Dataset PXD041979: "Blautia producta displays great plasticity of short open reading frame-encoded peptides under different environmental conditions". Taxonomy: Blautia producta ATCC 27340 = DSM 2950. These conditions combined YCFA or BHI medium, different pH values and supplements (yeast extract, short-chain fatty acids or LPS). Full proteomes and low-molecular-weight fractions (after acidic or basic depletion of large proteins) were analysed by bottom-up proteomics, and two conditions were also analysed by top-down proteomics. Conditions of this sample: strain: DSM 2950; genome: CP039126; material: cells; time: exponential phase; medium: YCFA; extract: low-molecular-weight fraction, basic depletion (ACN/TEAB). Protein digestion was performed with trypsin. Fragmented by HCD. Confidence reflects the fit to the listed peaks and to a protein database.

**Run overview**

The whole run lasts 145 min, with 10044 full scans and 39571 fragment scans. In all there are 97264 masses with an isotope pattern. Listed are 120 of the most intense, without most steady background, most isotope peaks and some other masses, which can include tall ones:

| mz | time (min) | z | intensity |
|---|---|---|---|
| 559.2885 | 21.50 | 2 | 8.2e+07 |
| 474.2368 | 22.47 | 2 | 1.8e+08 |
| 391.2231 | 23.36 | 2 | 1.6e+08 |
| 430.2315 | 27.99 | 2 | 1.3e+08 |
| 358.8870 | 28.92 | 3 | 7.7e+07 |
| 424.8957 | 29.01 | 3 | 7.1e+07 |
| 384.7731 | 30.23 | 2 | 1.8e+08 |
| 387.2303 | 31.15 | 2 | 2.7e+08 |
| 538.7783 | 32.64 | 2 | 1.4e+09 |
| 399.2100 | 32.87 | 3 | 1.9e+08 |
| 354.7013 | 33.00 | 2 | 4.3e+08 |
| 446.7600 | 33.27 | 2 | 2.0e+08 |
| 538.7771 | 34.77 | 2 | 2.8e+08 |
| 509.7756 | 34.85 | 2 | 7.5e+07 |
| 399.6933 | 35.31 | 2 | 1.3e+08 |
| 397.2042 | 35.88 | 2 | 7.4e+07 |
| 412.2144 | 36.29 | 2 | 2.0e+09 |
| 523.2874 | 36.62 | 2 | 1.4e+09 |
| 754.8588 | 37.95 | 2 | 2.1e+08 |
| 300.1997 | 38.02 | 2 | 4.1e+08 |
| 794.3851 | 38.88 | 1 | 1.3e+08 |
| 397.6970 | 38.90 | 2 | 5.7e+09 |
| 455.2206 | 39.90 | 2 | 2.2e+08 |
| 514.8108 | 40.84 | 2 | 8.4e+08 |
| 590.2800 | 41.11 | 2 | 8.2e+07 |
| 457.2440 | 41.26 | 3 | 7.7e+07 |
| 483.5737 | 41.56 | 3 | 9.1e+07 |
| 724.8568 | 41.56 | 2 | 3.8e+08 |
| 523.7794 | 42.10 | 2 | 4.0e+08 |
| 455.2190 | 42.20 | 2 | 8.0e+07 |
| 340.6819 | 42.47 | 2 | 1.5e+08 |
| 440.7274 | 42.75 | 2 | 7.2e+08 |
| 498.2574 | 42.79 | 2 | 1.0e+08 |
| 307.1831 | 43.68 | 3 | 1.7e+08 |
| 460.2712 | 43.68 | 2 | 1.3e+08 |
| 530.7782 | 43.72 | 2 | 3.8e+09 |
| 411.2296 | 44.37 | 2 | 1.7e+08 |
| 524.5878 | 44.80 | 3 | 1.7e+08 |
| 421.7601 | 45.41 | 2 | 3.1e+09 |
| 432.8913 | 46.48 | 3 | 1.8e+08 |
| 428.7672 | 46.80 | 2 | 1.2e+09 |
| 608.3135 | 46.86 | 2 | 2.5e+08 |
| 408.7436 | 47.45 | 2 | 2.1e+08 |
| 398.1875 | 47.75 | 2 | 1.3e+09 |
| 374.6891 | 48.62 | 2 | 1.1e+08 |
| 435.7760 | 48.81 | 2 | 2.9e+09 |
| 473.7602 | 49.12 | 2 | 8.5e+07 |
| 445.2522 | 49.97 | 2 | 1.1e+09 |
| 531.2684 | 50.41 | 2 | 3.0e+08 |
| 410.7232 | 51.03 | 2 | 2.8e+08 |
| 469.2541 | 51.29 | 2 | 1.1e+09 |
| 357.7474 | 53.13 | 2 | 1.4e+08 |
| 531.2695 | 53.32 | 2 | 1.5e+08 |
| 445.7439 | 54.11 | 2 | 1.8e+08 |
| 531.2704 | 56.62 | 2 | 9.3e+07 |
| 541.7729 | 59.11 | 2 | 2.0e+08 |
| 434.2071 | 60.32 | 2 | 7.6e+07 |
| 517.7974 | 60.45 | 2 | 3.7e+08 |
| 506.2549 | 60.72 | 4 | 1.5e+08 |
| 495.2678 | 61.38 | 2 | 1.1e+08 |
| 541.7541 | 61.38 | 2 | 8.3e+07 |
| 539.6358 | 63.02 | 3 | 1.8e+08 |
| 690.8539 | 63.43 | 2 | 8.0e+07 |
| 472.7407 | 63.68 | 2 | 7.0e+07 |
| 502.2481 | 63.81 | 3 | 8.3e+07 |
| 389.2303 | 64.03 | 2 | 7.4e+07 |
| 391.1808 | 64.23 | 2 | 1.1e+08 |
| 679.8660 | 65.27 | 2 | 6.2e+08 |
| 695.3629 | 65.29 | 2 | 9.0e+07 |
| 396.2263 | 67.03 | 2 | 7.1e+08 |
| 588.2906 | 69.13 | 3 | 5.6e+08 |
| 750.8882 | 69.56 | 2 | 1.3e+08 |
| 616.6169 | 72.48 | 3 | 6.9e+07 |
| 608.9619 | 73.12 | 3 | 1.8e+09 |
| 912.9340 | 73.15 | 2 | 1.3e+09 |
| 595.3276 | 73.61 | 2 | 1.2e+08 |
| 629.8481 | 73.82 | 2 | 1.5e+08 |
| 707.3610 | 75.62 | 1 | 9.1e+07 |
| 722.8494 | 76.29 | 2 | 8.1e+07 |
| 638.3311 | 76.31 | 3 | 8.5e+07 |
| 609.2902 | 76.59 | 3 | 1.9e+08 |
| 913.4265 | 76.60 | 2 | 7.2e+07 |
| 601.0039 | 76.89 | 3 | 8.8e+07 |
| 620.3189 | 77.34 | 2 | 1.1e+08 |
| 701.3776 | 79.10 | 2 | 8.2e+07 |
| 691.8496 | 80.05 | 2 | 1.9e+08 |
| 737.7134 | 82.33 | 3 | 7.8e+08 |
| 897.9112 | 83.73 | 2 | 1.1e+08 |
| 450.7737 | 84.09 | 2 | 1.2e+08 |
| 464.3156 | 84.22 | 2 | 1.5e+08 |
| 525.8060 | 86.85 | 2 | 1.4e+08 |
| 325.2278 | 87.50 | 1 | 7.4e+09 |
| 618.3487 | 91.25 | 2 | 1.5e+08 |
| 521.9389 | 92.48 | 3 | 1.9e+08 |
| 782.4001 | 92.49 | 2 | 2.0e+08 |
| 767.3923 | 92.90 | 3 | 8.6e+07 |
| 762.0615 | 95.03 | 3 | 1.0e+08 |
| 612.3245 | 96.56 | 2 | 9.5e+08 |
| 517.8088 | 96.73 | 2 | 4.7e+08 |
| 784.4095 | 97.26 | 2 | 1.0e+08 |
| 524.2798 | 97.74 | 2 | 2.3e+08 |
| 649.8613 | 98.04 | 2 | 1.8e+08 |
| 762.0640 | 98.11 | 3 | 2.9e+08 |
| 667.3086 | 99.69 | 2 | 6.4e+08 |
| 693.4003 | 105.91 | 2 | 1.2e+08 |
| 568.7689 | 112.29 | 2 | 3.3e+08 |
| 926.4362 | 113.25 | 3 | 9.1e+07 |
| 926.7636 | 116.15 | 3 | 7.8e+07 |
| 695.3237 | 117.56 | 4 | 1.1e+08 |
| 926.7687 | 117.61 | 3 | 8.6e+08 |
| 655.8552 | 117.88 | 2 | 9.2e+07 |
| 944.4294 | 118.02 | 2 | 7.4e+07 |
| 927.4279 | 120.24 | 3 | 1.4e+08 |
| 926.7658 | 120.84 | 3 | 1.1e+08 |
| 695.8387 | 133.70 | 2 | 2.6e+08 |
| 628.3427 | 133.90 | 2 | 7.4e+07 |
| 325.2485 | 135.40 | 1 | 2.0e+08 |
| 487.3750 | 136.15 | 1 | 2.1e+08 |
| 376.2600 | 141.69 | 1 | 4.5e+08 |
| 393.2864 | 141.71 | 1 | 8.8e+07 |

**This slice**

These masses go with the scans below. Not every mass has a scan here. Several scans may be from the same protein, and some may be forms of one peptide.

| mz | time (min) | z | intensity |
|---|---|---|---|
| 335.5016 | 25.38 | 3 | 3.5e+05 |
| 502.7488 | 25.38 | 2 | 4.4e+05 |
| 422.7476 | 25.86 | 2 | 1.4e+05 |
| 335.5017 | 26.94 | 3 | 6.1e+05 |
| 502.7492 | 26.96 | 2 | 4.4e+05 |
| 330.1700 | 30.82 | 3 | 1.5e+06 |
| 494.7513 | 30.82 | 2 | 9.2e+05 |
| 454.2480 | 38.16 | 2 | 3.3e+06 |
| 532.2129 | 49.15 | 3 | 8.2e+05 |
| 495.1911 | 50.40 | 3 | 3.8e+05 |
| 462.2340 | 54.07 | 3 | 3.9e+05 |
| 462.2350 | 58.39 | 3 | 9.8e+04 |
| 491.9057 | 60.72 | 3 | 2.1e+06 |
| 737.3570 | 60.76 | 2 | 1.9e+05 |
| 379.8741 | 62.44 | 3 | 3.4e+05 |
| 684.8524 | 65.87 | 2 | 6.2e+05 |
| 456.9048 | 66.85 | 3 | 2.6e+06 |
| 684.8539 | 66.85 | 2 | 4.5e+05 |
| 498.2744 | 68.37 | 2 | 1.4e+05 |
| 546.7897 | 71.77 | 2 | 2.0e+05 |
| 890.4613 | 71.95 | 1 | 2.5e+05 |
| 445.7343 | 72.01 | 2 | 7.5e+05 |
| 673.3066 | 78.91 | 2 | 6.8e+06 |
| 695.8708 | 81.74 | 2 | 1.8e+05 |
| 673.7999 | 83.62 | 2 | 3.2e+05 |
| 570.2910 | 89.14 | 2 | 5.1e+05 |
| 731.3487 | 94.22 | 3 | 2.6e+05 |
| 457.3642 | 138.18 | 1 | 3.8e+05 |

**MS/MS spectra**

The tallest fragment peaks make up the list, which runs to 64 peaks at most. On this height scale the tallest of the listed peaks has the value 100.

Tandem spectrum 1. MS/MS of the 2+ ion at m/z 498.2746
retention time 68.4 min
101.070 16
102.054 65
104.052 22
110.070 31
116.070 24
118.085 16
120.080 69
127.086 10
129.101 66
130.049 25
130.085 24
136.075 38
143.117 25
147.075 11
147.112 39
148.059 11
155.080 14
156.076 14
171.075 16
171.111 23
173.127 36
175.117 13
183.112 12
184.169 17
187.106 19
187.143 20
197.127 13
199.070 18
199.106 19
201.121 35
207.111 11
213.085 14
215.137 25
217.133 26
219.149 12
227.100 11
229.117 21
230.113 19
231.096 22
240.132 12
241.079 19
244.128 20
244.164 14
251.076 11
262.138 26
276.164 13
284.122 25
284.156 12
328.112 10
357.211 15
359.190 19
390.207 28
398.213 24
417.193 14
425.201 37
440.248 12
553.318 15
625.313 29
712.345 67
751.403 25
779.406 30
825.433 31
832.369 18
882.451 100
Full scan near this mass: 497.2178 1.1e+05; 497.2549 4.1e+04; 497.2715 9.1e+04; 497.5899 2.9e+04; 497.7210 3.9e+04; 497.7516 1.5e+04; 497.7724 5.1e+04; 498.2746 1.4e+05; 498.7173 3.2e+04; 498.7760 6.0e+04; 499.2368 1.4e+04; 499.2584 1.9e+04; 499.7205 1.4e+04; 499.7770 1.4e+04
What it could be:
#1 LGLSSLYDK (prob. 0.99)
From: Hpt domain-containing protein (GXM18_00065, A0ABX6J1R8)
Peaks accounted for: 147.112 y1, 262.138 y2, 425.201 y3, 625.313 y5, 712.345 y6, 825.433 y7, 882.451 y8, 171.111 b2, 129.101 y1-H2O, 130.085 y1-NH3, 244.128 y2-H2O, 440.248 b5-H2O, 143.117 a2, 136.075 Y immonium

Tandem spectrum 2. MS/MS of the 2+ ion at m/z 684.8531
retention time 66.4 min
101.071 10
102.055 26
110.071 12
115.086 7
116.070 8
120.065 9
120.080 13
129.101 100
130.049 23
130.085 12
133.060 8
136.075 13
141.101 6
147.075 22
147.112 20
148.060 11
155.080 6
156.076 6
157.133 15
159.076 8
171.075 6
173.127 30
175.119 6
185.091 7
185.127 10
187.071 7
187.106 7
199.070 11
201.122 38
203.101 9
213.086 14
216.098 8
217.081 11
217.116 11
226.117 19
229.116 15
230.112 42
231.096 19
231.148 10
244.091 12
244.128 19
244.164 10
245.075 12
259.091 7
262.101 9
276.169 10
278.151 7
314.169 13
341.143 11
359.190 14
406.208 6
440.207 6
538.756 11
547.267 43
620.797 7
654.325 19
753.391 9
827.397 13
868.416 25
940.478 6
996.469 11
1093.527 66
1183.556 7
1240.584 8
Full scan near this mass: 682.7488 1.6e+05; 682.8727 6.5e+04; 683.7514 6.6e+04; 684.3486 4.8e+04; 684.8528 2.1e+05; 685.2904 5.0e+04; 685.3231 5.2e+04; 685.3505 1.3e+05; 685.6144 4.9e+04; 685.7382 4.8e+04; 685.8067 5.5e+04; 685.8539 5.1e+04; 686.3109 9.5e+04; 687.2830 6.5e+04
What it could be:
#1 KFPQDVTFGAMK (prob. 0.99)
From: Hpt domain-containing protein (GXM18_00065, A0ABX6J1R8)
Peaks accounted for: 147.112 y1, 278.151 y2, 406.208 y4, 654.325 y6, 753.391 y7, 868.416 y8, 996.469 y9, 1093.527 y10, 547.267 y10 2+, 1240.584 y11, 620.797 y11 2+, 276.169 b2, 129.101 y1-H2O, 130.085 y1-NH3, 538.756 y10-NH3 2+, 341.143 PQD internal, 440.207 PQDV internal, 101.071 Q immonium, 120.080 F immonium

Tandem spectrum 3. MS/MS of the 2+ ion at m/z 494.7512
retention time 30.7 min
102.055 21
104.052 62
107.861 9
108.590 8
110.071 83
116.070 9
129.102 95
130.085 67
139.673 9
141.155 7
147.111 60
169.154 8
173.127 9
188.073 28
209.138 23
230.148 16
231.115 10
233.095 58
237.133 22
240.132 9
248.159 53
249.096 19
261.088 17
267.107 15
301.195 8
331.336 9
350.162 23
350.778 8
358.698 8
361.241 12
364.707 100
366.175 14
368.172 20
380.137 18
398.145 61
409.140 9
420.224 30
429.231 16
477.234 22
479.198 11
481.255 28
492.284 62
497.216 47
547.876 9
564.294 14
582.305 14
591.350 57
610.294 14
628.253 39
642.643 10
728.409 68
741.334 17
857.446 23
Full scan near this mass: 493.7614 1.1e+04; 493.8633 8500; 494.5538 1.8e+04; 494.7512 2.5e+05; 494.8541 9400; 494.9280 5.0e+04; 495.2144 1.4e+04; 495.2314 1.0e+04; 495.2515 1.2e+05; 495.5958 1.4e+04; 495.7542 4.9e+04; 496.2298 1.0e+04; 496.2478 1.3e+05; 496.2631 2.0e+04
What it could be:
#1 MEHVMLTK (prob. 0.99)
From: Hpt domain-containing protein (GXM18_00065, A0ABX6J1R8)
Peaks accounted for: 147.111 y1, 248.159 y2, 361.241 y3, 492.284 y4, 591.350 y5, 728.409 y6, 364.707 y6 2+, 857.446 y7, 429.231 y7 2+, 261.088 b2, 398.145 b3, 497.216 b4, 628.253 b5, 741.334 b6, 129.102 y1-H2O, 130.085 y1-NH3, 230.148 y2-H2O, 420.224 y7-H2O 2+, 380.137 b3-H2O, 479.198 b4-H2O, 233.095 a2, 209.138 HV-CO internal, 231.115 VM internal, 237.133 HV internal, 249.096 EH-H2O internal, 267.107 EH internal, 366.175 EHV internal, 368.172 HVM internal, 481.255 HVML internal, 102.055 E immonium, 104.052 M immonium, 110.071 H immonium

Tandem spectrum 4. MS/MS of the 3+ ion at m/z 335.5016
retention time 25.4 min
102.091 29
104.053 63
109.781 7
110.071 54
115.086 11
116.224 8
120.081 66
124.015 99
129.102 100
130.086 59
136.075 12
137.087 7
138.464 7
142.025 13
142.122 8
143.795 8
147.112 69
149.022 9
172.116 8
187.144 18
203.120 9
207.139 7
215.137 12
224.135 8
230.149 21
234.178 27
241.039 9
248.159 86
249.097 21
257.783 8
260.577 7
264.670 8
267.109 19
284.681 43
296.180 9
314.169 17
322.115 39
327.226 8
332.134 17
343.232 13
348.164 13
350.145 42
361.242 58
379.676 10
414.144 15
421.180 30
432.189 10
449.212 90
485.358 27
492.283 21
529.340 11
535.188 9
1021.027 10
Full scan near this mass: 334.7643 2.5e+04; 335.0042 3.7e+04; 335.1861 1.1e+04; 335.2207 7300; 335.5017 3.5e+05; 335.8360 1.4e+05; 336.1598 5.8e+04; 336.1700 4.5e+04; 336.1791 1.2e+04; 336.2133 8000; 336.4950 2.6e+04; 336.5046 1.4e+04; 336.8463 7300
Compared with scan 3, the neutral mass is about 16.00 Da heavier. Shared peaks include that scan's y1, y2, y3 and y4. Shifted by that mass: that scan's b3 to 414.144.
What it could be:
#1 M(+15.99)EHVMLTK (prob. 0.95)
From: Hpt domain-containing protein (GXM18_00065, A0ABX6J1R8)
Peaks accounted for: 147.112 y1, 248.159 y2, 361.242 y3, 492.283 y4, 296.180 y5 2+, 414.144 b3, 129.102 y1-H2O, 130.086 y1-NH3, 230.149 y2-H2O, 343.232 y3-H2O, 350.145 b3-CH4SO, 449.212 b4-CH4SO, 314.169 precursor-CH4SO 3+, 104.053 M immonium, 110.071 H immonium

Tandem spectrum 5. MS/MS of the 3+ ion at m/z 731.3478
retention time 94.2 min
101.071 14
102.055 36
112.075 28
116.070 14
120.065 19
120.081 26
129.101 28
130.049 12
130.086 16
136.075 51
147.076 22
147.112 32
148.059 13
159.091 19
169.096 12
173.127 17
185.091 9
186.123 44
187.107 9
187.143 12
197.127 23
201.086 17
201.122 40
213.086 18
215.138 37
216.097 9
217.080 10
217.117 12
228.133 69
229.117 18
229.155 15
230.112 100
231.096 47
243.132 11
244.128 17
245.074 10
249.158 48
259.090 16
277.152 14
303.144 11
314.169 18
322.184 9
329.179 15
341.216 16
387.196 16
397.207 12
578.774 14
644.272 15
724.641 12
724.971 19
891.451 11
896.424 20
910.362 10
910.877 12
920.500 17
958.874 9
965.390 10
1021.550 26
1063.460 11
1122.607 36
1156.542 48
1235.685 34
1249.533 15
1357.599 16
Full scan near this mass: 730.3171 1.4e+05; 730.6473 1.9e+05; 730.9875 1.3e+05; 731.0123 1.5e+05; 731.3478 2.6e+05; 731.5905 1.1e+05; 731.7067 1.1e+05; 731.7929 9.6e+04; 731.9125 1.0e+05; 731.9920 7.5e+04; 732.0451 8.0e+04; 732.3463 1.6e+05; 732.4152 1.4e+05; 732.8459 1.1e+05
What it could be:
#1 LYEEWLSNPYFDEETKK picked at isotope +1 (prob. 0.75)
From: Phosphoglucomutase (GXM18_22685, A0ABX6JGW6), if the peptide is right
Peaks accounted for: 147.112 y1, 896.424 y7, 1156.542 y9, 578.774 y9 2+, 277.152 b2, 129.101 y1-H2O, 130.086 y1-NH3, 249.158 a2, 387.196 WLS internal, 102.055 E immonium, 120.081 F immonium, 136.075 Y immonium, 159.091 W immonium

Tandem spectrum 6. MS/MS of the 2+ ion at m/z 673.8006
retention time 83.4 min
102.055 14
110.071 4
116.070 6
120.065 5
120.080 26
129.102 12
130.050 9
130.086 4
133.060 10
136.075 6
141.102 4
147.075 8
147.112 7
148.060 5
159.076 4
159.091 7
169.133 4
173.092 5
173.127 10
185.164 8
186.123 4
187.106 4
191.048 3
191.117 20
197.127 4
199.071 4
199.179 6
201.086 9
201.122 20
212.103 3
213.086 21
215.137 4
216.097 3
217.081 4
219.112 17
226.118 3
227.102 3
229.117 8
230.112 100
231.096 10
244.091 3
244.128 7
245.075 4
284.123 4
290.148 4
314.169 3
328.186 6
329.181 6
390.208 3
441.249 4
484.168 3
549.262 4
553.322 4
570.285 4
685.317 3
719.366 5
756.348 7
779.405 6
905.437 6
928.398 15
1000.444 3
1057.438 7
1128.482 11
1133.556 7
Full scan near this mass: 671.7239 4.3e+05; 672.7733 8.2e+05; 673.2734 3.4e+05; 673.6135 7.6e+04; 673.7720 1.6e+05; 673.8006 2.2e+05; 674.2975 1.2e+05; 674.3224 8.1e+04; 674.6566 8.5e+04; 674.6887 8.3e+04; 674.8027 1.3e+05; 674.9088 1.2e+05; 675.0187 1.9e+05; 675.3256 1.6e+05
What it could be:
#1 AFAQ(+0.98)GDADEFFK (prob. 0.90)
From: Hpt domain-containing protein (GXM18_00065, A0ABX6J1R8)
Peaks accounted for: 147.112 y1, 441.249 y3, 570.285 y4, 685.317 y5, 756.348 y6, 928.398 y8, 1057.438 y9, 1128.482 y10, 219.112 b2, 290.148 b3, 129.102 y1-H2O, 130.086 y1-NH3, 191.117 a2, 244.091 GDA internal, 102.055 E immonium, 120.080 F immonium

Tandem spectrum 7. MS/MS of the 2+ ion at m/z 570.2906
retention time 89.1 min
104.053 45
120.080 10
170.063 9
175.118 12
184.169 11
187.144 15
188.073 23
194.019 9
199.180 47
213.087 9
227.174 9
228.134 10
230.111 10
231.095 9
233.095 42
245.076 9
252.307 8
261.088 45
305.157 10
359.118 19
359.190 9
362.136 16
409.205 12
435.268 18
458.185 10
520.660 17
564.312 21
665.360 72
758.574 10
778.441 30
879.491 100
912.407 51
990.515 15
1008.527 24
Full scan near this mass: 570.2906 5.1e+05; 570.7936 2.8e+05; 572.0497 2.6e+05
What it could be:
#1 METLTEIFR (prob. 0.99)
From: HD domain-containing protein (GXM18_10045, A0ABX6J6U4)
Peaks accounted for: 175.118 y1, 435.268 y3, 564.312 y4, 665.360 y5, 778.441 y6, 879.491 y7, 1008.527 y8, 261.088 b2, 362.136 b3, 305.157 y2-NH3, 990.515 y8-H2O, 233.095 a2, 213.087 ET-H2O internal, 231.095 ET internal, 104.053 M immonium, 120.080 F immonium

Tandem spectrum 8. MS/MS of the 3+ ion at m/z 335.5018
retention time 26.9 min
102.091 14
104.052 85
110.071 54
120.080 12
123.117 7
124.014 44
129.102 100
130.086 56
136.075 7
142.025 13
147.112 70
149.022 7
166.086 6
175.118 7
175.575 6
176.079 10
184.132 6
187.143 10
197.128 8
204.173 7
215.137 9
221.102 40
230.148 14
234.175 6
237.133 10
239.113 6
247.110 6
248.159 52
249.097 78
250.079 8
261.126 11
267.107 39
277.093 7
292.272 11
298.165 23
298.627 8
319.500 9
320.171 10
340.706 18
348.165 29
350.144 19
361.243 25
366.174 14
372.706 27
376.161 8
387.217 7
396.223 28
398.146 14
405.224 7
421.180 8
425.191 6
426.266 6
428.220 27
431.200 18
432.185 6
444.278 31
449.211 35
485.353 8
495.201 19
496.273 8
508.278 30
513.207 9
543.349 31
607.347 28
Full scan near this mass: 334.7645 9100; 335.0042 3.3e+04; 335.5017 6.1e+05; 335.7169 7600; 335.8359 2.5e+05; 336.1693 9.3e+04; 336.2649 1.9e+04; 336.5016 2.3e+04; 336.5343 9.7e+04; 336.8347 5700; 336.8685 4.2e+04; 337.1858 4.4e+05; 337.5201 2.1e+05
The same precursor as scan 4, but 2 min later. A modification may sit on another residue here, which would move the fragments between the two sites. Shared peaks include that scan's y1, y2 and y3.
What it could be:
#1 MEHVM(+15.99)LTK (prob. 0.99)
From: Hpt domain-containing protein (GXM18_00065, A0ABX6J1R8)
Peaks accounted for: 147.112 y1, 248.159 y2, 361.243 y3, 508.278 y4, 607.347 y5, 372.706 y6 2+, 398.146 b3, 129.102 y1-H2O, 130.086 y1-NH3, 230.148 y2-H2O, 444.278 y4-CH4SO, 543.349 y5-CH4SO, 340.706 y6-CH4SO 2+, 428.220 y7-H2O 2+, 348.165 EHV-H2O internal, 366.174 EHV internal, 513.207 EHVM(+15.99) internal, 104.052 M immonium, 110.071 H immonium

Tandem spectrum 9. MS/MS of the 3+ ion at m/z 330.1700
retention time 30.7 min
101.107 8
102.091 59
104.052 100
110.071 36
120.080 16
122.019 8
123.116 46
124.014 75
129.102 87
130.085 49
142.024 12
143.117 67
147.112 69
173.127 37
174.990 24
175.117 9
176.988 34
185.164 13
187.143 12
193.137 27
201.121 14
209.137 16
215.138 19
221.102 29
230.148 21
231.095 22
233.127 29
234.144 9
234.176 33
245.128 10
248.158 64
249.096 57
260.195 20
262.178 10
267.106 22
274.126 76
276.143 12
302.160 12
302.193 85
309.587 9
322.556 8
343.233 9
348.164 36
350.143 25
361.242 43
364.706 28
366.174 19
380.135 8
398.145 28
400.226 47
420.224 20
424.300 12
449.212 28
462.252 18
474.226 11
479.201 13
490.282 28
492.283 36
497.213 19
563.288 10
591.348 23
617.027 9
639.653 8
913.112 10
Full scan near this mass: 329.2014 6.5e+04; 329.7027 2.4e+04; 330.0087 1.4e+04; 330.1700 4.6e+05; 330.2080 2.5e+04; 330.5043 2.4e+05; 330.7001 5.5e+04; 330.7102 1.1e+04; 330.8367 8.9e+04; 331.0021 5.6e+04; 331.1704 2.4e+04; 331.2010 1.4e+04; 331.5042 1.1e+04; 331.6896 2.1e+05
The same neutral mass as scan 3, at another charge and at about the same time. Recurring here: scan 3's b3, b4, y1, y2, y3, y4, y5 and y6 2+.
What it could be:
#1 MEHVMLTK (prob. 0.99)
From: Hpt domain-containing protein (GXM18_00065, A0ABX6J1R8)
Peaks accounted for: 147.112 y1, 248.158 y2, 361.242 y3, 492.283 y4, 591.348 y5, 364.706 y6 2+, 398.145 b3, 497.213 b4, 129.102 y1-H2O, 130.085 y1-NH3, 230.148 y2-H2O, 343.233 y3-H2O, 420.224 y7-H2O 2+, 380.135 b3-H2O, 479.201 b4-H2O, 348.164 EHV-H2O internal, 366.174 EHV internal, 101.107 K immonium, 104.052 M immonium, 110.071 H immonium

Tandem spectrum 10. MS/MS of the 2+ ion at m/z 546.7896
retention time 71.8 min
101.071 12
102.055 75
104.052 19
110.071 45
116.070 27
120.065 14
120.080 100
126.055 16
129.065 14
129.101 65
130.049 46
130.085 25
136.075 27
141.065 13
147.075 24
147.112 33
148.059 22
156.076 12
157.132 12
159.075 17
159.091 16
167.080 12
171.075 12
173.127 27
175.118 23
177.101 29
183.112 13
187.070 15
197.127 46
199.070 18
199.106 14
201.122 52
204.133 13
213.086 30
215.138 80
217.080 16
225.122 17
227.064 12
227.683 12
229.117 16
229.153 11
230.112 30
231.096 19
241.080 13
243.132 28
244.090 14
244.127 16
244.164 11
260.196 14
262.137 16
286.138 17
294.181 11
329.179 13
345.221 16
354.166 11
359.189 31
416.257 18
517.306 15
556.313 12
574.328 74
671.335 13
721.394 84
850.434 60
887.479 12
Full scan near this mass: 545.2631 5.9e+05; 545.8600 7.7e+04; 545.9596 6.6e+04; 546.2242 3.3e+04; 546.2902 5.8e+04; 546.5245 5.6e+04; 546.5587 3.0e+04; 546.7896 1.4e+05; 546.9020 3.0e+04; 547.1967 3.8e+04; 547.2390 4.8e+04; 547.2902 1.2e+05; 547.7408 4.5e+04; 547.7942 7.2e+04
What it could be:
#1 ELEFGTAGLR (prob. 0.99)
From: Phosphoglucomutase (GXM18_22685, A0ABX6JGW6)
Peaks accounted for: 175.118 y1, 345.221 y3, 416.257 y4, 517.306 y5, 574.328 y6, 721.394 y7, 850.434 y8, 243.132 b2, 556.313 y6-H2O, 225.122 b2-H2O, 354.166 b3-H2O, 102.055 a1, 215.138 a2, 230.112 GTA internal, 120.080 F immonium

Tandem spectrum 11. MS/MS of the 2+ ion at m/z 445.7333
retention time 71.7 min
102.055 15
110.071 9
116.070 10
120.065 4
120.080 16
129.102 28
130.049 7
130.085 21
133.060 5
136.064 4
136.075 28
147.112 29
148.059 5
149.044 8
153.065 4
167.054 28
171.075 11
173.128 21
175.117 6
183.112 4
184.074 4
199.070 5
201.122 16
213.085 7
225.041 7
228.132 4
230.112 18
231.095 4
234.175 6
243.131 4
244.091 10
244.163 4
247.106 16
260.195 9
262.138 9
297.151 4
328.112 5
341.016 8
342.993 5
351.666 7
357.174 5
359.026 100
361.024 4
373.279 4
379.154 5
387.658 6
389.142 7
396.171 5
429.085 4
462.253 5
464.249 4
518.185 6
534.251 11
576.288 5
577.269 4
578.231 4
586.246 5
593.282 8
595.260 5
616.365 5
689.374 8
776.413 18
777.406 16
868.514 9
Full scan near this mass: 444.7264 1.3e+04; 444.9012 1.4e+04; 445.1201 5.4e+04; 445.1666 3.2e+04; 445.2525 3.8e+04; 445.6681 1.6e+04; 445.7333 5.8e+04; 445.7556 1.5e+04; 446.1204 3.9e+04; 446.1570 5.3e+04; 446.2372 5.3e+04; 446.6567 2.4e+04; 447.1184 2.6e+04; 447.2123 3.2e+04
What it could be:
#1 (-17.03)-QYNEIIK (prob. 0.85)
From: Hpt domain-containing protein (GXM18_00065, A0ABX6J1R8)
Peaks accounted for: 147.112 y1, 260.195 y2, 373.279 y3, 616.365 y5, 389.142 b3, 518.185 b4, 129.102 y1-H2O, 130.085 y1-NH3, 247.106 a2, 102.055 E immonium, 136.075 Y immonium

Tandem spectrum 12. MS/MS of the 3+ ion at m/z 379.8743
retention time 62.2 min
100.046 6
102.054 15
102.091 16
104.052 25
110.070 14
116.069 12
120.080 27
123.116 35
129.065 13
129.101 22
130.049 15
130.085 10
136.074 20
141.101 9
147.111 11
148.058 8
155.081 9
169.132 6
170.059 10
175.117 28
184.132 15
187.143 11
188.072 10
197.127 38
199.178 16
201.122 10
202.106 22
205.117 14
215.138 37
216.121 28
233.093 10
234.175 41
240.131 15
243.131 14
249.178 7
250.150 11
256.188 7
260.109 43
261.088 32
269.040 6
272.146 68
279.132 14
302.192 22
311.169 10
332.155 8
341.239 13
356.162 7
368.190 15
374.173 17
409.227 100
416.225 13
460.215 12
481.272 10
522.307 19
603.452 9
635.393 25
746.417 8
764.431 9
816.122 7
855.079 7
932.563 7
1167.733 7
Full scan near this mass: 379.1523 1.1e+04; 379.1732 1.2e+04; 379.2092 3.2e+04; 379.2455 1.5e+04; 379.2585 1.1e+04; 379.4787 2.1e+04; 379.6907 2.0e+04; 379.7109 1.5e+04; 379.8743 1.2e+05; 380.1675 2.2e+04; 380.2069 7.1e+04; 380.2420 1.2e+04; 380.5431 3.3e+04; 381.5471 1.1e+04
What it could be:
#1 EIMEIIPHR (prob. 0.99)
From: Beta-hydroxyacyl-ACP dehydratase (GXM18_27745, A0ABX6JFG6)
Peaks accounted for: 175.117 y1, 409.227 y3, 205.117 y3 2+, 522.307 y4, 635.393 y5, 764.431 y6, 243.131 b2, 374.173 b3, 746.417 y6-H2O, 356.162 b3-H2O, 102.054 a1, 215.138 a2, 104.052 M immonium, 110.070 H immonium

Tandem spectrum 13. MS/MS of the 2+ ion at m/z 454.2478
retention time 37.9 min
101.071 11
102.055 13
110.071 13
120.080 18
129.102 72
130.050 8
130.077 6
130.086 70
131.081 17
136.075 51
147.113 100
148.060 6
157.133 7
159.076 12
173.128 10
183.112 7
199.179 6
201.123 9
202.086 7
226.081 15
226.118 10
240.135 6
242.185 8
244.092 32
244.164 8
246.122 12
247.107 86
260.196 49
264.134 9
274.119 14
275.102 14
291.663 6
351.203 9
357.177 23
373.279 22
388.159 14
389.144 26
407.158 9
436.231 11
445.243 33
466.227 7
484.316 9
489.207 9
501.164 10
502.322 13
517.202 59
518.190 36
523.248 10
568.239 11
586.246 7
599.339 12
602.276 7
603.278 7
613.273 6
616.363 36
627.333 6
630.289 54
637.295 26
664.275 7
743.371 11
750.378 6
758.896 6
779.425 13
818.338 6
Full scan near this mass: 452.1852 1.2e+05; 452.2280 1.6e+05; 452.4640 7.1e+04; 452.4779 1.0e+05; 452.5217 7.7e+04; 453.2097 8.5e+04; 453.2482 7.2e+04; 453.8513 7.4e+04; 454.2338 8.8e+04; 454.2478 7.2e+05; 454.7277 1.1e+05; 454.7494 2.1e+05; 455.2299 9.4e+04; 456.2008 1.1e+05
Relative to scan 11, the neutral mass is about 17.03 Da heavier. Shared peaks include that scan's y1, y2, y3 and y5.
What it could be:
#1 QYNEIIK (prob. 0.98)
From: Hpt domain-containing protein (GXM18_00065, A0ABX6J1R8)
Peaks accounted for: 147.113 y1, 260.196 y2, 373.279 y3, 502.322 y4, 616.363 y5, 779.425 y6, 129.102 y1-H2O, 130.086 y1-NH3, 242.185 y2-H2O, 484.316 y4-H2O, 599.339 y5-NH3, 274.119 b2-H2O, 275.102 b2-NH3, 388.159 b3-H2O, 389.144 b3-NH3, 517.202 b4-H2O, 518.190 b4-NH3, 630.289 b5-H2O, 743.371 b6-H2O, 101.071 a1, 264.134 a2, 445.243 precursor-H2O 2+, 226.081 NE-H2O internal, 244.092 NE internal, 357.177 NEI internal, 407.158 YNE internal, 102.055 E immonium, 136.075 Y immonium

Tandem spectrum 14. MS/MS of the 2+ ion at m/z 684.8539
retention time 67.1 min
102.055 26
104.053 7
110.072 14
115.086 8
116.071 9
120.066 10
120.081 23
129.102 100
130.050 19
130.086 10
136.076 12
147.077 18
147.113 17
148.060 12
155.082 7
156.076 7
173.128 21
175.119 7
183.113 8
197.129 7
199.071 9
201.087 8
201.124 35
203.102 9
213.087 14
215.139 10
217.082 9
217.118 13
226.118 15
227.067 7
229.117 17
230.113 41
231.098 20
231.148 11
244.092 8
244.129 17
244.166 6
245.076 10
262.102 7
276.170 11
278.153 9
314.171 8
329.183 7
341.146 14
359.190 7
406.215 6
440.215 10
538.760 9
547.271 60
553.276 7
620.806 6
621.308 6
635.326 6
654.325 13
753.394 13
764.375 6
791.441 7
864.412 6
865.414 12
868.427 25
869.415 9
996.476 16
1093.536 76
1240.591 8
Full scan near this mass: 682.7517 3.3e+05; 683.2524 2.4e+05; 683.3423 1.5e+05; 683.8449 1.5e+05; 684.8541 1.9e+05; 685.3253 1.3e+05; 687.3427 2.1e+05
Same precursor as scan 2. Recurring here: that scan's y6, y7, y8, y9, y10, y10 2+, y11 and y11 2+.
What it could be:
#1 KFPQDVTFGAMK (prob. 0.99)
From: Hpt domain-containing protein (GXM18_00065, A0ABX6J1R8)
Peaks accounted for: 147.113 y1, 278.153 y2, 406.215 y4, 553.276 y5, 654.325 y6, 753.394 y7, 868.427 y8, 996.476 y9, 1093.536 y10, 547.271 y10 2+, 1240.591 y11, 620.806 y11 2+, 276.170 b2, 129.102 y1-H2O, 130.086 y1-NH3, 538.760 y10-NH3 2+, 341.146 PQD internal, 440.215 PQDV internal, 104.053 M immonium, 120.081 F immonium, 621.308 y11 2+ 13C

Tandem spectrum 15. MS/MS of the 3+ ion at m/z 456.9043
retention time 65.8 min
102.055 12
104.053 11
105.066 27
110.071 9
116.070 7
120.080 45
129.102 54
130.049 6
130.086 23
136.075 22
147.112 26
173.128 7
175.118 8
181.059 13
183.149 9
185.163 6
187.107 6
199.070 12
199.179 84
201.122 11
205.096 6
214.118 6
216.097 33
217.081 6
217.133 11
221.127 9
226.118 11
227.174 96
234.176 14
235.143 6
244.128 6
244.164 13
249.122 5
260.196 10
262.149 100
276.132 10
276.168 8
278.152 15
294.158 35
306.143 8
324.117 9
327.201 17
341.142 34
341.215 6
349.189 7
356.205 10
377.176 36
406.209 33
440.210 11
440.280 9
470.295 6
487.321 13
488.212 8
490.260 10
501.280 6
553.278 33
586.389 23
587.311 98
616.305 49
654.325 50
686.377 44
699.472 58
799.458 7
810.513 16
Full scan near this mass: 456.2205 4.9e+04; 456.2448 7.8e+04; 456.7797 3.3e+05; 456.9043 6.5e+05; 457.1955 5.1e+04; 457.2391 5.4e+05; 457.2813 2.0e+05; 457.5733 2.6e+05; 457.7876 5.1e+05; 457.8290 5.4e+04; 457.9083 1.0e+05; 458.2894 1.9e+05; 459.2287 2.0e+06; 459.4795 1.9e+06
The same neutral mass as scan 2, in a different charge state. Recurring here: scan 2's b2, y1, y2, y4 and y6.
What it could be:
#1 KFPQDVTFGAMK (prob. 0.99)
From: Hpt domain-containing protein (GXM18_00065, A0ABX6J1R8)
Peaks accounted for: 147.112 y1, 278.152 y2, 349.189 y3, 406.209 y4, 553.278 y5, 654.325 y6, 276.168 b2, 501.280 b4, 616.305 b5, 129.102 y1-H2O, 130.086 y1-NH3, 276.132 FGA internal, 306.143 TFG internal, 341.142 PQD internal, 440.210 PQDV internal, 488.212 FPQD internal, 104.053 M immonium, 120.080 F immonium

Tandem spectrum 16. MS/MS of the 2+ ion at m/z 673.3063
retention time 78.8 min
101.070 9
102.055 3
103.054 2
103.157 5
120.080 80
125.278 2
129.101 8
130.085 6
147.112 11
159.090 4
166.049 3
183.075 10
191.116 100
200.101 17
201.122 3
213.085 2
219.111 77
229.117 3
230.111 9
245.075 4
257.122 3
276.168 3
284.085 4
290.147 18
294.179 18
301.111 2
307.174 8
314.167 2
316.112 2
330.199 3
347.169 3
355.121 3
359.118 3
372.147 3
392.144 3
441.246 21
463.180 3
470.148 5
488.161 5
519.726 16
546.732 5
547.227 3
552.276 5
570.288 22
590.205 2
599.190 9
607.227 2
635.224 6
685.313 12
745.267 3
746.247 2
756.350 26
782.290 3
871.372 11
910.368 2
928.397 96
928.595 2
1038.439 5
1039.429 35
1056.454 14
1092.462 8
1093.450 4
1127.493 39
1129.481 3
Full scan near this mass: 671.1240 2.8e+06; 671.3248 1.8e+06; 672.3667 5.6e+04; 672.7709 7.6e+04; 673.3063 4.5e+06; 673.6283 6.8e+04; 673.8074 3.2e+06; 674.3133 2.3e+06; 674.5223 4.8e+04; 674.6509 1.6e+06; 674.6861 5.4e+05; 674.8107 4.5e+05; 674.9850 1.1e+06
Compared with scan 6, this peptide measures about 0.99 Da lighter. Recurring here: scan 6's b2, b3, y1, y3, y4, y5, y6 and y8. Moved by the same mass: scan 6's y9 to 1056.454, y10 to 1127.493.
What it could be:
#1 AFAQGDADEFFK (prob. 0.99)
From: Hpt domain-containing protein (GXM18_00065, A0ABX6J1R8)
Peaks accounted for: 147.112 y1, 294.179 y2, 441.246 y3, 570.288 y4, 685.313 y5, 756.350 y6, 871.372 y7, 928.397 y8, 1056.454 y9, 1127.493 y10, 219.111 b2, 290.147 b3, 129.101 y1-H2O, 130.085 y1-NH3, 276.168 y2-H2O, 552.276 y4-H2O, 1038.439 y9-H2O, 1039.429 y9-NH3, 519.726 y9-H2O 2+, 191.116 a2, 200.101 AQ internal, 245.075 DE internal, 257.122 AQG internal, 301.111 QGD internal, 316.112 ADE internal, 347.169 FAQ internal, 359.118 GDAD internal, 372.147 AQGD internal, 392.144 DEF internal, 463.180 ADEF internal, 101.070 Q immonium, 102.055 E immonium, 120.080 F immonium

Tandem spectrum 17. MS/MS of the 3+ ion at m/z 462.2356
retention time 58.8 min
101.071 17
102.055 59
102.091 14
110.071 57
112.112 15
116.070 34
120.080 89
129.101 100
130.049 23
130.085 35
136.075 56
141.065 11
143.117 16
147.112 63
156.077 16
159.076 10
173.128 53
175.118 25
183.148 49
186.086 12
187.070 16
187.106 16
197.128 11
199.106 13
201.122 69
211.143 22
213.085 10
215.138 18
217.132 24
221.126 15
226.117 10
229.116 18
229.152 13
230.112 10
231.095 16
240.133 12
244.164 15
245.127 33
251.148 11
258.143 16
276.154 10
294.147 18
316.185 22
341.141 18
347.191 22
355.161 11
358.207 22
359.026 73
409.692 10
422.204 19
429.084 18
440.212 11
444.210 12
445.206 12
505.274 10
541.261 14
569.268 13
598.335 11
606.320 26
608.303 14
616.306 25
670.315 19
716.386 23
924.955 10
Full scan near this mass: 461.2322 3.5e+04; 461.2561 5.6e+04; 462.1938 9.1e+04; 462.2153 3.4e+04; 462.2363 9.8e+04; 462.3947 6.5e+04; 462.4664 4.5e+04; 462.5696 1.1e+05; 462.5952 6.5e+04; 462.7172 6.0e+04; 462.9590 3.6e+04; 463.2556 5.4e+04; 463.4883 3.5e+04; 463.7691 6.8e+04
Relative to scan 14, this peptide measures about 15.99 Da heavier. Recurring here: scan 14's y1. Shifted by that mass: scan 14's y2 to 294.147, y4 to 422.204, y5 to 569.268, y6 to 670.315.
What it could be:
#1 KFPQDVTFGAM(+15.99)K (prob. 0.99)
From: Hpt domain-containing protein (GXM18_00065, A0ABX6J1R8)
Peaks accounted for: 147.112 y1, 294.147 y2, 422.204 y4, 569.268 y5, 670.315 y6, 251.148 b4 2+, 616.306 b5, 129.101 y1-H2O, 130.085 y1-NH3, 358.207 y4-CH4SO, 505.274 y5-CH4SO, 606.320 y6-CH4SO, 101.071 Q immonium, 120.080 F immonium

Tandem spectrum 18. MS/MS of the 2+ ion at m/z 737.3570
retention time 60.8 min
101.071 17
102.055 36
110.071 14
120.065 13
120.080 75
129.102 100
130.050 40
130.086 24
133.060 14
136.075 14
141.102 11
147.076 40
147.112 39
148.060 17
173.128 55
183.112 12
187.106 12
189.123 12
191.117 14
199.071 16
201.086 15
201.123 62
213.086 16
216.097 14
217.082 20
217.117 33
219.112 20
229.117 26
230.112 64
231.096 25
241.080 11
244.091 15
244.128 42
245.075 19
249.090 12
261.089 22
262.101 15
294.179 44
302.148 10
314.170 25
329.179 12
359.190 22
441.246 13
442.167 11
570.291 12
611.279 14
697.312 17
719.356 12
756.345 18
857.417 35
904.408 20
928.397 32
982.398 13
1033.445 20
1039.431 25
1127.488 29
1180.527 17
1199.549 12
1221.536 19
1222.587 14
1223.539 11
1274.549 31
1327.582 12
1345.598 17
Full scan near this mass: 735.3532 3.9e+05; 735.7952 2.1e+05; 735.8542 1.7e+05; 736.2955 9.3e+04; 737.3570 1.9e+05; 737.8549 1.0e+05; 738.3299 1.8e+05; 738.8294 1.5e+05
Against scan 16, the neutral mass is about 128.10 Da heavier. Shared peaks include scan 16's y1, y2, y3, y4, y6, y8 and y10.
What it could be:
#1 KAFAQGDADEFFK (prob. 0.99)
From: Hpt domain-containing protein (GXM18_00065, A0ABX6J1R8)
Peaks accounted for: 147.112 y1, 294.179 y2, 441.246 y3, 570.291 y4, 756.345 y6, 928.397 y8, 1127.488 y10, 1274.549 y11, 1345.598 y12, 904.408 b9, 1033.445 b10, 1180.527 b11, 1327.582 b12, 129.102 y1-H2O, 130.086 y1-NH3, 1039.431 y9-NH3, 183.112 b2-NH3, 244.091 GDA internal, 101.071 Q immonium, 102.055 E immonium, 120.080 F immonium

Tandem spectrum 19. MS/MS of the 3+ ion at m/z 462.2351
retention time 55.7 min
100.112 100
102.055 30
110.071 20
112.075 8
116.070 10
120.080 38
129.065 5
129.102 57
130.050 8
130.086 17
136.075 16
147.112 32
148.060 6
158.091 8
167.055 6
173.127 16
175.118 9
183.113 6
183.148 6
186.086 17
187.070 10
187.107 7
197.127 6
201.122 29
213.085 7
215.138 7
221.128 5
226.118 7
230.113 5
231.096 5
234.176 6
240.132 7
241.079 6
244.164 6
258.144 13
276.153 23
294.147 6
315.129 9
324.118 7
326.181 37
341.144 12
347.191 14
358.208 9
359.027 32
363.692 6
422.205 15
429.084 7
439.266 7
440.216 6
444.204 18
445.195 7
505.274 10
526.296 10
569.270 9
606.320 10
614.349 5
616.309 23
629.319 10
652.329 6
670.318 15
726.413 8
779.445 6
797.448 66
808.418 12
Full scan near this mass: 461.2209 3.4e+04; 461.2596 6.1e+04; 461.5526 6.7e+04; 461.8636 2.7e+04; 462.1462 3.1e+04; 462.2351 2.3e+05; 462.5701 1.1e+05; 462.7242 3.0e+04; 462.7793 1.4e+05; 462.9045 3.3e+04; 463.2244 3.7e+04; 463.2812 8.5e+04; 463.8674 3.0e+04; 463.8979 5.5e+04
The same precursor as scan 17, but 3 min earlier. Recurring here: that scan's b5, y1, y2, y4, y5 and y6.
What it could be:
#1 KFPQDVTFGAM(+15.99)K (prob. 0.99)
From: Hpt domain-containing protein (GXM18_00065, A0ABX6J1R8)
Peaks accounted for: 147.112 y1, 294.147 y2, 422.205 y4, 569.270 y5, 670.318 y6, 616.309 b5, 129.102 y1-H2O, 130.086 y1-NH3, 358.208 y4-CH4SO, 505.274 y5-CH4SO, 606.320 y6-CH4SO, 120.080 F immonium

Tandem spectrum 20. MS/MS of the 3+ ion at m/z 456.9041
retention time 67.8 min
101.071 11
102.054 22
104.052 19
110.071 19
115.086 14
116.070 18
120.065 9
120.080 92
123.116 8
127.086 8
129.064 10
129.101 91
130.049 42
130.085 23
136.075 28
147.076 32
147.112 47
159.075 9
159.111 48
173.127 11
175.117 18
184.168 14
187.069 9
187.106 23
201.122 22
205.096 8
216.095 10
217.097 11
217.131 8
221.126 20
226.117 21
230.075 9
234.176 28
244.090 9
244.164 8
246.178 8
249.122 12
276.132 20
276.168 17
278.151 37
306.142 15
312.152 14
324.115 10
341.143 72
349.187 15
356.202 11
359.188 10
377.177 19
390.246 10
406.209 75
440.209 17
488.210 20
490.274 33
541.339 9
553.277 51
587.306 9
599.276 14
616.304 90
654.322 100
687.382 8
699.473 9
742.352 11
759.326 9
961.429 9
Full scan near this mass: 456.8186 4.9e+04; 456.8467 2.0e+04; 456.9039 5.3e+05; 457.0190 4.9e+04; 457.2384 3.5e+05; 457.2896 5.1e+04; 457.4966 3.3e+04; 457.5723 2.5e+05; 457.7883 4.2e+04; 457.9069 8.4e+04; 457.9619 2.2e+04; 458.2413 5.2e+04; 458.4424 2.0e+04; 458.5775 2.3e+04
The same precursor as scan 15, but 2 min later. Recurring here: that scan's b2, b5, y1, y2, y3, y4, y5 and y6.
What it could be:
#1 KFPQDVTFGAMK (prob. 0.99)
From: Hpt domain-containing protein (GXM18_00065, A0ABX6J1R8)
Peaks accounted for: 147.112 y1, 278.151 y2, 349.187 y3, 406.209 y4, 553.277 y5, 654.322 y6, 276.168 b2, 616.304 b5, 129.101 y1-H2O, 130.085 y1-NH3, 599.276 b5-NH3, 276.132 FGA internal, 306.142 TFG internal, 341.143 PQD internal, 377.177 TFGA internal, 440.209 PQDV internal, 488.210 FPQD internal, 101.071 Q immonium, 104.052 M immonium, 120.080 F immonium

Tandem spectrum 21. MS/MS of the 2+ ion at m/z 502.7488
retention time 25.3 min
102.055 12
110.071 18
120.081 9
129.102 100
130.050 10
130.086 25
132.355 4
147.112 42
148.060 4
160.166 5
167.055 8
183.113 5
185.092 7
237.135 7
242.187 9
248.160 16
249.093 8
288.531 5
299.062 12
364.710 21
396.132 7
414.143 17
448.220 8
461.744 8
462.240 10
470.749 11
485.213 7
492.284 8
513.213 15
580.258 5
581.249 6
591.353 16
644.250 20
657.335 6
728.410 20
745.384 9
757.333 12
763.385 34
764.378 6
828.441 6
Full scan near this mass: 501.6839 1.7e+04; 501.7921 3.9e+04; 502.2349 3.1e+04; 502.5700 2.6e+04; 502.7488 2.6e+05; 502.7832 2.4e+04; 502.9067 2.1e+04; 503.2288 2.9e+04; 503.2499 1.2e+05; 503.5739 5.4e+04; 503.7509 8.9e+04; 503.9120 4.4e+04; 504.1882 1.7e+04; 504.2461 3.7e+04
Same neutral mass as scan 4, at another charge and at about the same time. The peaks in common include scan 4's b3, y1, y2 and y4.
What it could be:
#1 M(+15.99)EHVMLTK (prob. 0.99)
From: Hpt domain-containing protein (GXM18_00065, A0ABX6J1R8)
Peaks accounted for: 147.112 y1, 248.160 y2, 492.284 y4, 591.353 y5, 728.410 y6, 364.710 y6 2+, 414.143 b3, 513.213 b4, 644.250 b5, 757.333 b6, 129.102 y1-H2O, 130.086 y1-NH3, 396.132 b3-H2O, 580.258 b5-CH4SO, 249.093 a2, 485.213 a4, 470.749 precursor-CH4SO 2+, 237.135 HV internal, 102.055 E immonium, 110.071 H immonium

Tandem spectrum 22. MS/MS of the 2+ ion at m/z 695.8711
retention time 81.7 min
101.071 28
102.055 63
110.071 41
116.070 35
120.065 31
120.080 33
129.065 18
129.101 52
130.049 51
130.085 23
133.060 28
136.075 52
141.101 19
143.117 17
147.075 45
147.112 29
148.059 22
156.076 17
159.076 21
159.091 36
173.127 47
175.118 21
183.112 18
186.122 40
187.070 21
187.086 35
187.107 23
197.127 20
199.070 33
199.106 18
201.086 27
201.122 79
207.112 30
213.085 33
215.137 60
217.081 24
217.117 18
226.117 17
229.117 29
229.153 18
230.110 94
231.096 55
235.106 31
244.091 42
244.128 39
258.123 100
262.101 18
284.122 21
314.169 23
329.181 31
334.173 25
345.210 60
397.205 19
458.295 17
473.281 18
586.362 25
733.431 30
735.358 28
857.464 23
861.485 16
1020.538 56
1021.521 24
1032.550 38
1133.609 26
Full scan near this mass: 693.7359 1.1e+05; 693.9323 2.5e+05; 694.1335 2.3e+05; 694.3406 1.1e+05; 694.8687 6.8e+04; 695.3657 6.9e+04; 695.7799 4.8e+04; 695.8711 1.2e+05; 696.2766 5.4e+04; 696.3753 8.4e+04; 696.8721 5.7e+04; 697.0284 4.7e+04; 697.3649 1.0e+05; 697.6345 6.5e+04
What it could be:
#1 AWIYNGEVLPTK (prob. 0.90)
From: Small ribosomal subunit protein uS3 (rpsC, A0ABX6JBQ2)
Peaks accounted for: 147.112 y1, 345.210 y3, 458.295 y4, 857.464 y8, 1020.538 y9, 1133.609 y10, 258.123 b2, 129.101 y1-H2O, 130.085 y1-NH3, 102.055 E immonium, 136.075 Y immonium, 159.091 W immonium

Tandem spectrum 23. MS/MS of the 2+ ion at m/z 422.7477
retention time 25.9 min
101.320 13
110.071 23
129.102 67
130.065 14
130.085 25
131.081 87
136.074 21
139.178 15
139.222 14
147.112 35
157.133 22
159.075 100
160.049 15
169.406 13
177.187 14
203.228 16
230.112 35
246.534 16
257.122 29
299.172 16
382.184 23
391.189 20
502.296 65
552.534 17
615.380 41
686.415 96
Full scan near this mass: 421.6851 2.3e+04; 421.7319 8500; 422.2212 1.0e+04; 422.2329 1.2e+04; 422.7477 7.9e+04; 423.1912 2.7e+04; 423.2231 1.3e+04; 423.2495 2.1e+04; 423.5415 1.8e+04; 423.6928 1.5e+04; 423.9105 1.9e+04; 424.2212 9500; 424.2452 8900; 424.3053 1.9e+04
What it could be:
#1 SAALGQAVK (prob. 0.85)
From: Phosphoglucomutase (GXM18_22685, A0ABX6JGW6)
Peaks accounted for: 147.112 y1, 502.296 y5, 615.380 y6, 686.415 y7, 159.075 b2, 230.112 b3, 129.102 y1-H2O, 130.085 y1-NH3, 131.081 a2, 257.122 GQA internal, 299.172 LGQ internal

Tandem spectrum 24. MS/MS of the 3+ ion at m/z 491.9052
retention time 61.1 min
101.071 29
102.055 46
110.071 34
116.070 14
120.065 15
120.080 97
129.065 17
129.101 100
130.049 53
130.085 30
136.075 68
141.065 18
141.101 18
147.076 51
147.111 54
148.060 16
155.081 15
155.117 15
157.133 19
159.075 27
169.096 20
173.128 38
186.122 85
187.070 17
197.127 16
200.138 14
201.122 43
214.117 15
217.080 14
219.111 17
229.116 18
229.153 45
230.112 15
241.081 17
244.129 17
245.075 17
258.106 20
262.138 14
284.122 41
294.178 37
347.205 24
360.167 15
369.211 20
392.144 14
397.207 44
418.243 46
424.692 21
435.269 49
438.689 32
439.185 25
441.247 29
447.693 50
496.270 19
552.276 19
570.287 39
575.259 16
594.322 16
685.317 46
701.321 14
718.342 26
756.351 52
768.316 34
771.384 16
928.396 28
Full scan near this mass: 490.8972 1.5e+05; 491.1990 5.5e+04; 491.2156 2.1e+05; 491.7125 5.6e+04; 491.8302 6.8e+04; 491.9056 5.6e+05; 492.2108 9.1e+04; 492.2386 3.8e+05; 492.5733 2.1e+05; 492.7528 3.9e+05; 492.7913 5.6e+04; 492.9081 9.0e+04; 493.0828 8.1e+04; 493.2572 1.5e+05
The same neutral mass as scan 18, at another charge and at about the same time. Shared peaks include scan 18's y1, y2, y3, y4, y6 and y8.
What it could be:
#1 KAFAQGDADEFFK (prob. 0.99)
From: Hpt domain-containing protein (GXM18_00065, A0ABX6J1R8)
Peaks accounted for: 147.111 y1, 294.178 y2, 441.247 y3, 570.287 y4, 685.317 y5, 756.351 y6, 928.396 y8, 200.138 b2, 347.205 b3, 418.243 b4, 718.342 b7, 129.101 y1-H2O, 130.085 y1-NH3, 552.276 y4-H2O, 701.321 b7-NH3, 771.384 b8-H2O, 392.144 DEF internal, 101.071 Q immonium, 102.055 E immonium, 120.080 F immonium

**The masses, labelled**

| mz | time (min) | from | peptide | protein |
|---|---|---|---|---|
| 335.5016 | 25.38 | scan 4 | M(+15.99)EHVMLTK | Hpt domain-containing protein (A0ABX6J1R8) |
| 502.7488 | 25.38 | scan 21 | M(+15.99)EHVMLTK | Hpt domain-containing protein (A0ABX6J1R8) |
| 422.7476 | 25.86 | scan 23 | SAALGQAVK | Phosphoglucomutase (A0ABX6JGW6) |
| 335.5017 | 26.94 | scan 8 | MEHVM(+15.99)LTK | Hpt domain-containing protein (A0ABX6J1R8) |
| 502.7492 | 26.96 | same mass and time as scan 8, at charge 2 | MEHVM(+15.99)LTK | Hpt domain-containing protein (A0ABX6J1R8) |
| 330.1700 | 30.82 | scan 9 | MEHVMLTK | Hpt domain-containing protein (A0ABX6J1R8) |
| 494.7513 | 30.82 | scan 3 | MEHVMLTK | Hpt domain-containing protein (A0ABX6J1R8) |
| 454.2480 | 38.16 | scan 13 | QYNEIIK | Hpt domain-containing protein (A0ABX6J1R8) |
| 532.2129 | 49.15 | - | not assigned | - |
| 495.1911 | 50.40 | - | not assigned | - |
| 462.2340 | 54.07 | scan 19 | KFPQDVTFGAM(+15.99)K | Hpt domain-containing protein (A0ABX6J1R8) |
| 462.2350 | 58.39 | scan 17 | KFPQDVTFGAM(+15.99)K | Hpt domain-containing protein (A0ABX6J1R8) |
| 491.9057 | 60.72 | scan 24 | KAFAQGDADEFFK | Hpt domain-containing protein (A0ABX6J1R8) |
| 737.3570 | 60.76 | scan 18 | KAFAQGDADEFFK | Hpt domain-containing protein (A0ABX6J1R8) |
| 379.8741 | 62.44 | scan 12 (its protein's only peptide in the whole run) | EIMEIIPHR | Beta-hydroxyacyl-ACP dehydratase (A0ABX6JFG6) (rests on one peptide) |
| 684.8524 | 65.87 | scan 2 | KFPQDVTFGAMK | Hpt domain-containing protein (A0ABX6J1R8) |
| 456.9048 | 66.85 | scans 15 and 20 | KFPQDVTFGAMK | Hpt domain-containing protein (A0ABX6J1R8) |
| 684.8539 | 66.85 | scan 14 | KFPQDVTFGAMK | Hpt domain-containing protein (A0ABX6J1R8) |
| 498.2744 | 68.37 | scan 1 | LGLSSLYDK | Hpt domain-containing protein (A0ABX6J1R8) |
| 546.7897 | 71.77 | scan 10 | ELEFGTAGLR | Phosphoglucomutase (A0ABX6JGW6) |
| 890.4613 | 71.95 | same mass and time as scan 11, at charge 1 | (-17.03)-QYNEIIK | Hpt domain-containing protein (A0ABX6J1R8) |
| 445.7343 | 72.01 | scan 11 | (-17.03)-QYNEIIK | Hpt domain-containing protein (A0ABX6J1R8) |
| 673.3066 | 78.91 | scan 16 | AFAQGDADEFFK | Hpt domain-containing protein (A0ABX6J1R8) |
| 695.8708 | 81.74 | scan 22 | AWIYNGEVLPTK | rpsC |
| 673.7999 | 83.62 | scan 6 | AFAQ(+0.98)GDADEFFK | Hpt domain-containing protein (A0ABX6J1R8) |
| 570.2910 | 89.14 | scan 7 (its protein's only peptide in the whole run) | METLTEIFR | HD domain-containing protein (A0ABX6J6U4) (rests on one peptide) |
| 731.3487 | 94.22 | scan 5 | LYEEWLSNPYFDEETKK picked at isotope +1 (uncertain) | Phosphoglucomutase (A0ABX6JGW6), if the peptide is right |
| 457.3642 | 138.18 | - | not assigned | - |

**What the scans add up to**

- Scans 1, 2, 3, 4, 6, 8, 9, 11, 13, 14, 15, 16, 17, 18, 19, 20, 21 and 24: 6 peptides of Hpt domain-containing protein (GXM18_00065, A0ABX6J1R8). These scans cover residues 1-8, 36-60, 72-80 and 105-111 of its 117 residues.
- Scans 10 and 23: 2 peptides of Phosphoglucomutase (GXM18_22685, A0ABX6JGW6). These scans cover residues 41-50 and 563-571 of its 578 residues. Scan 5 may belong here too.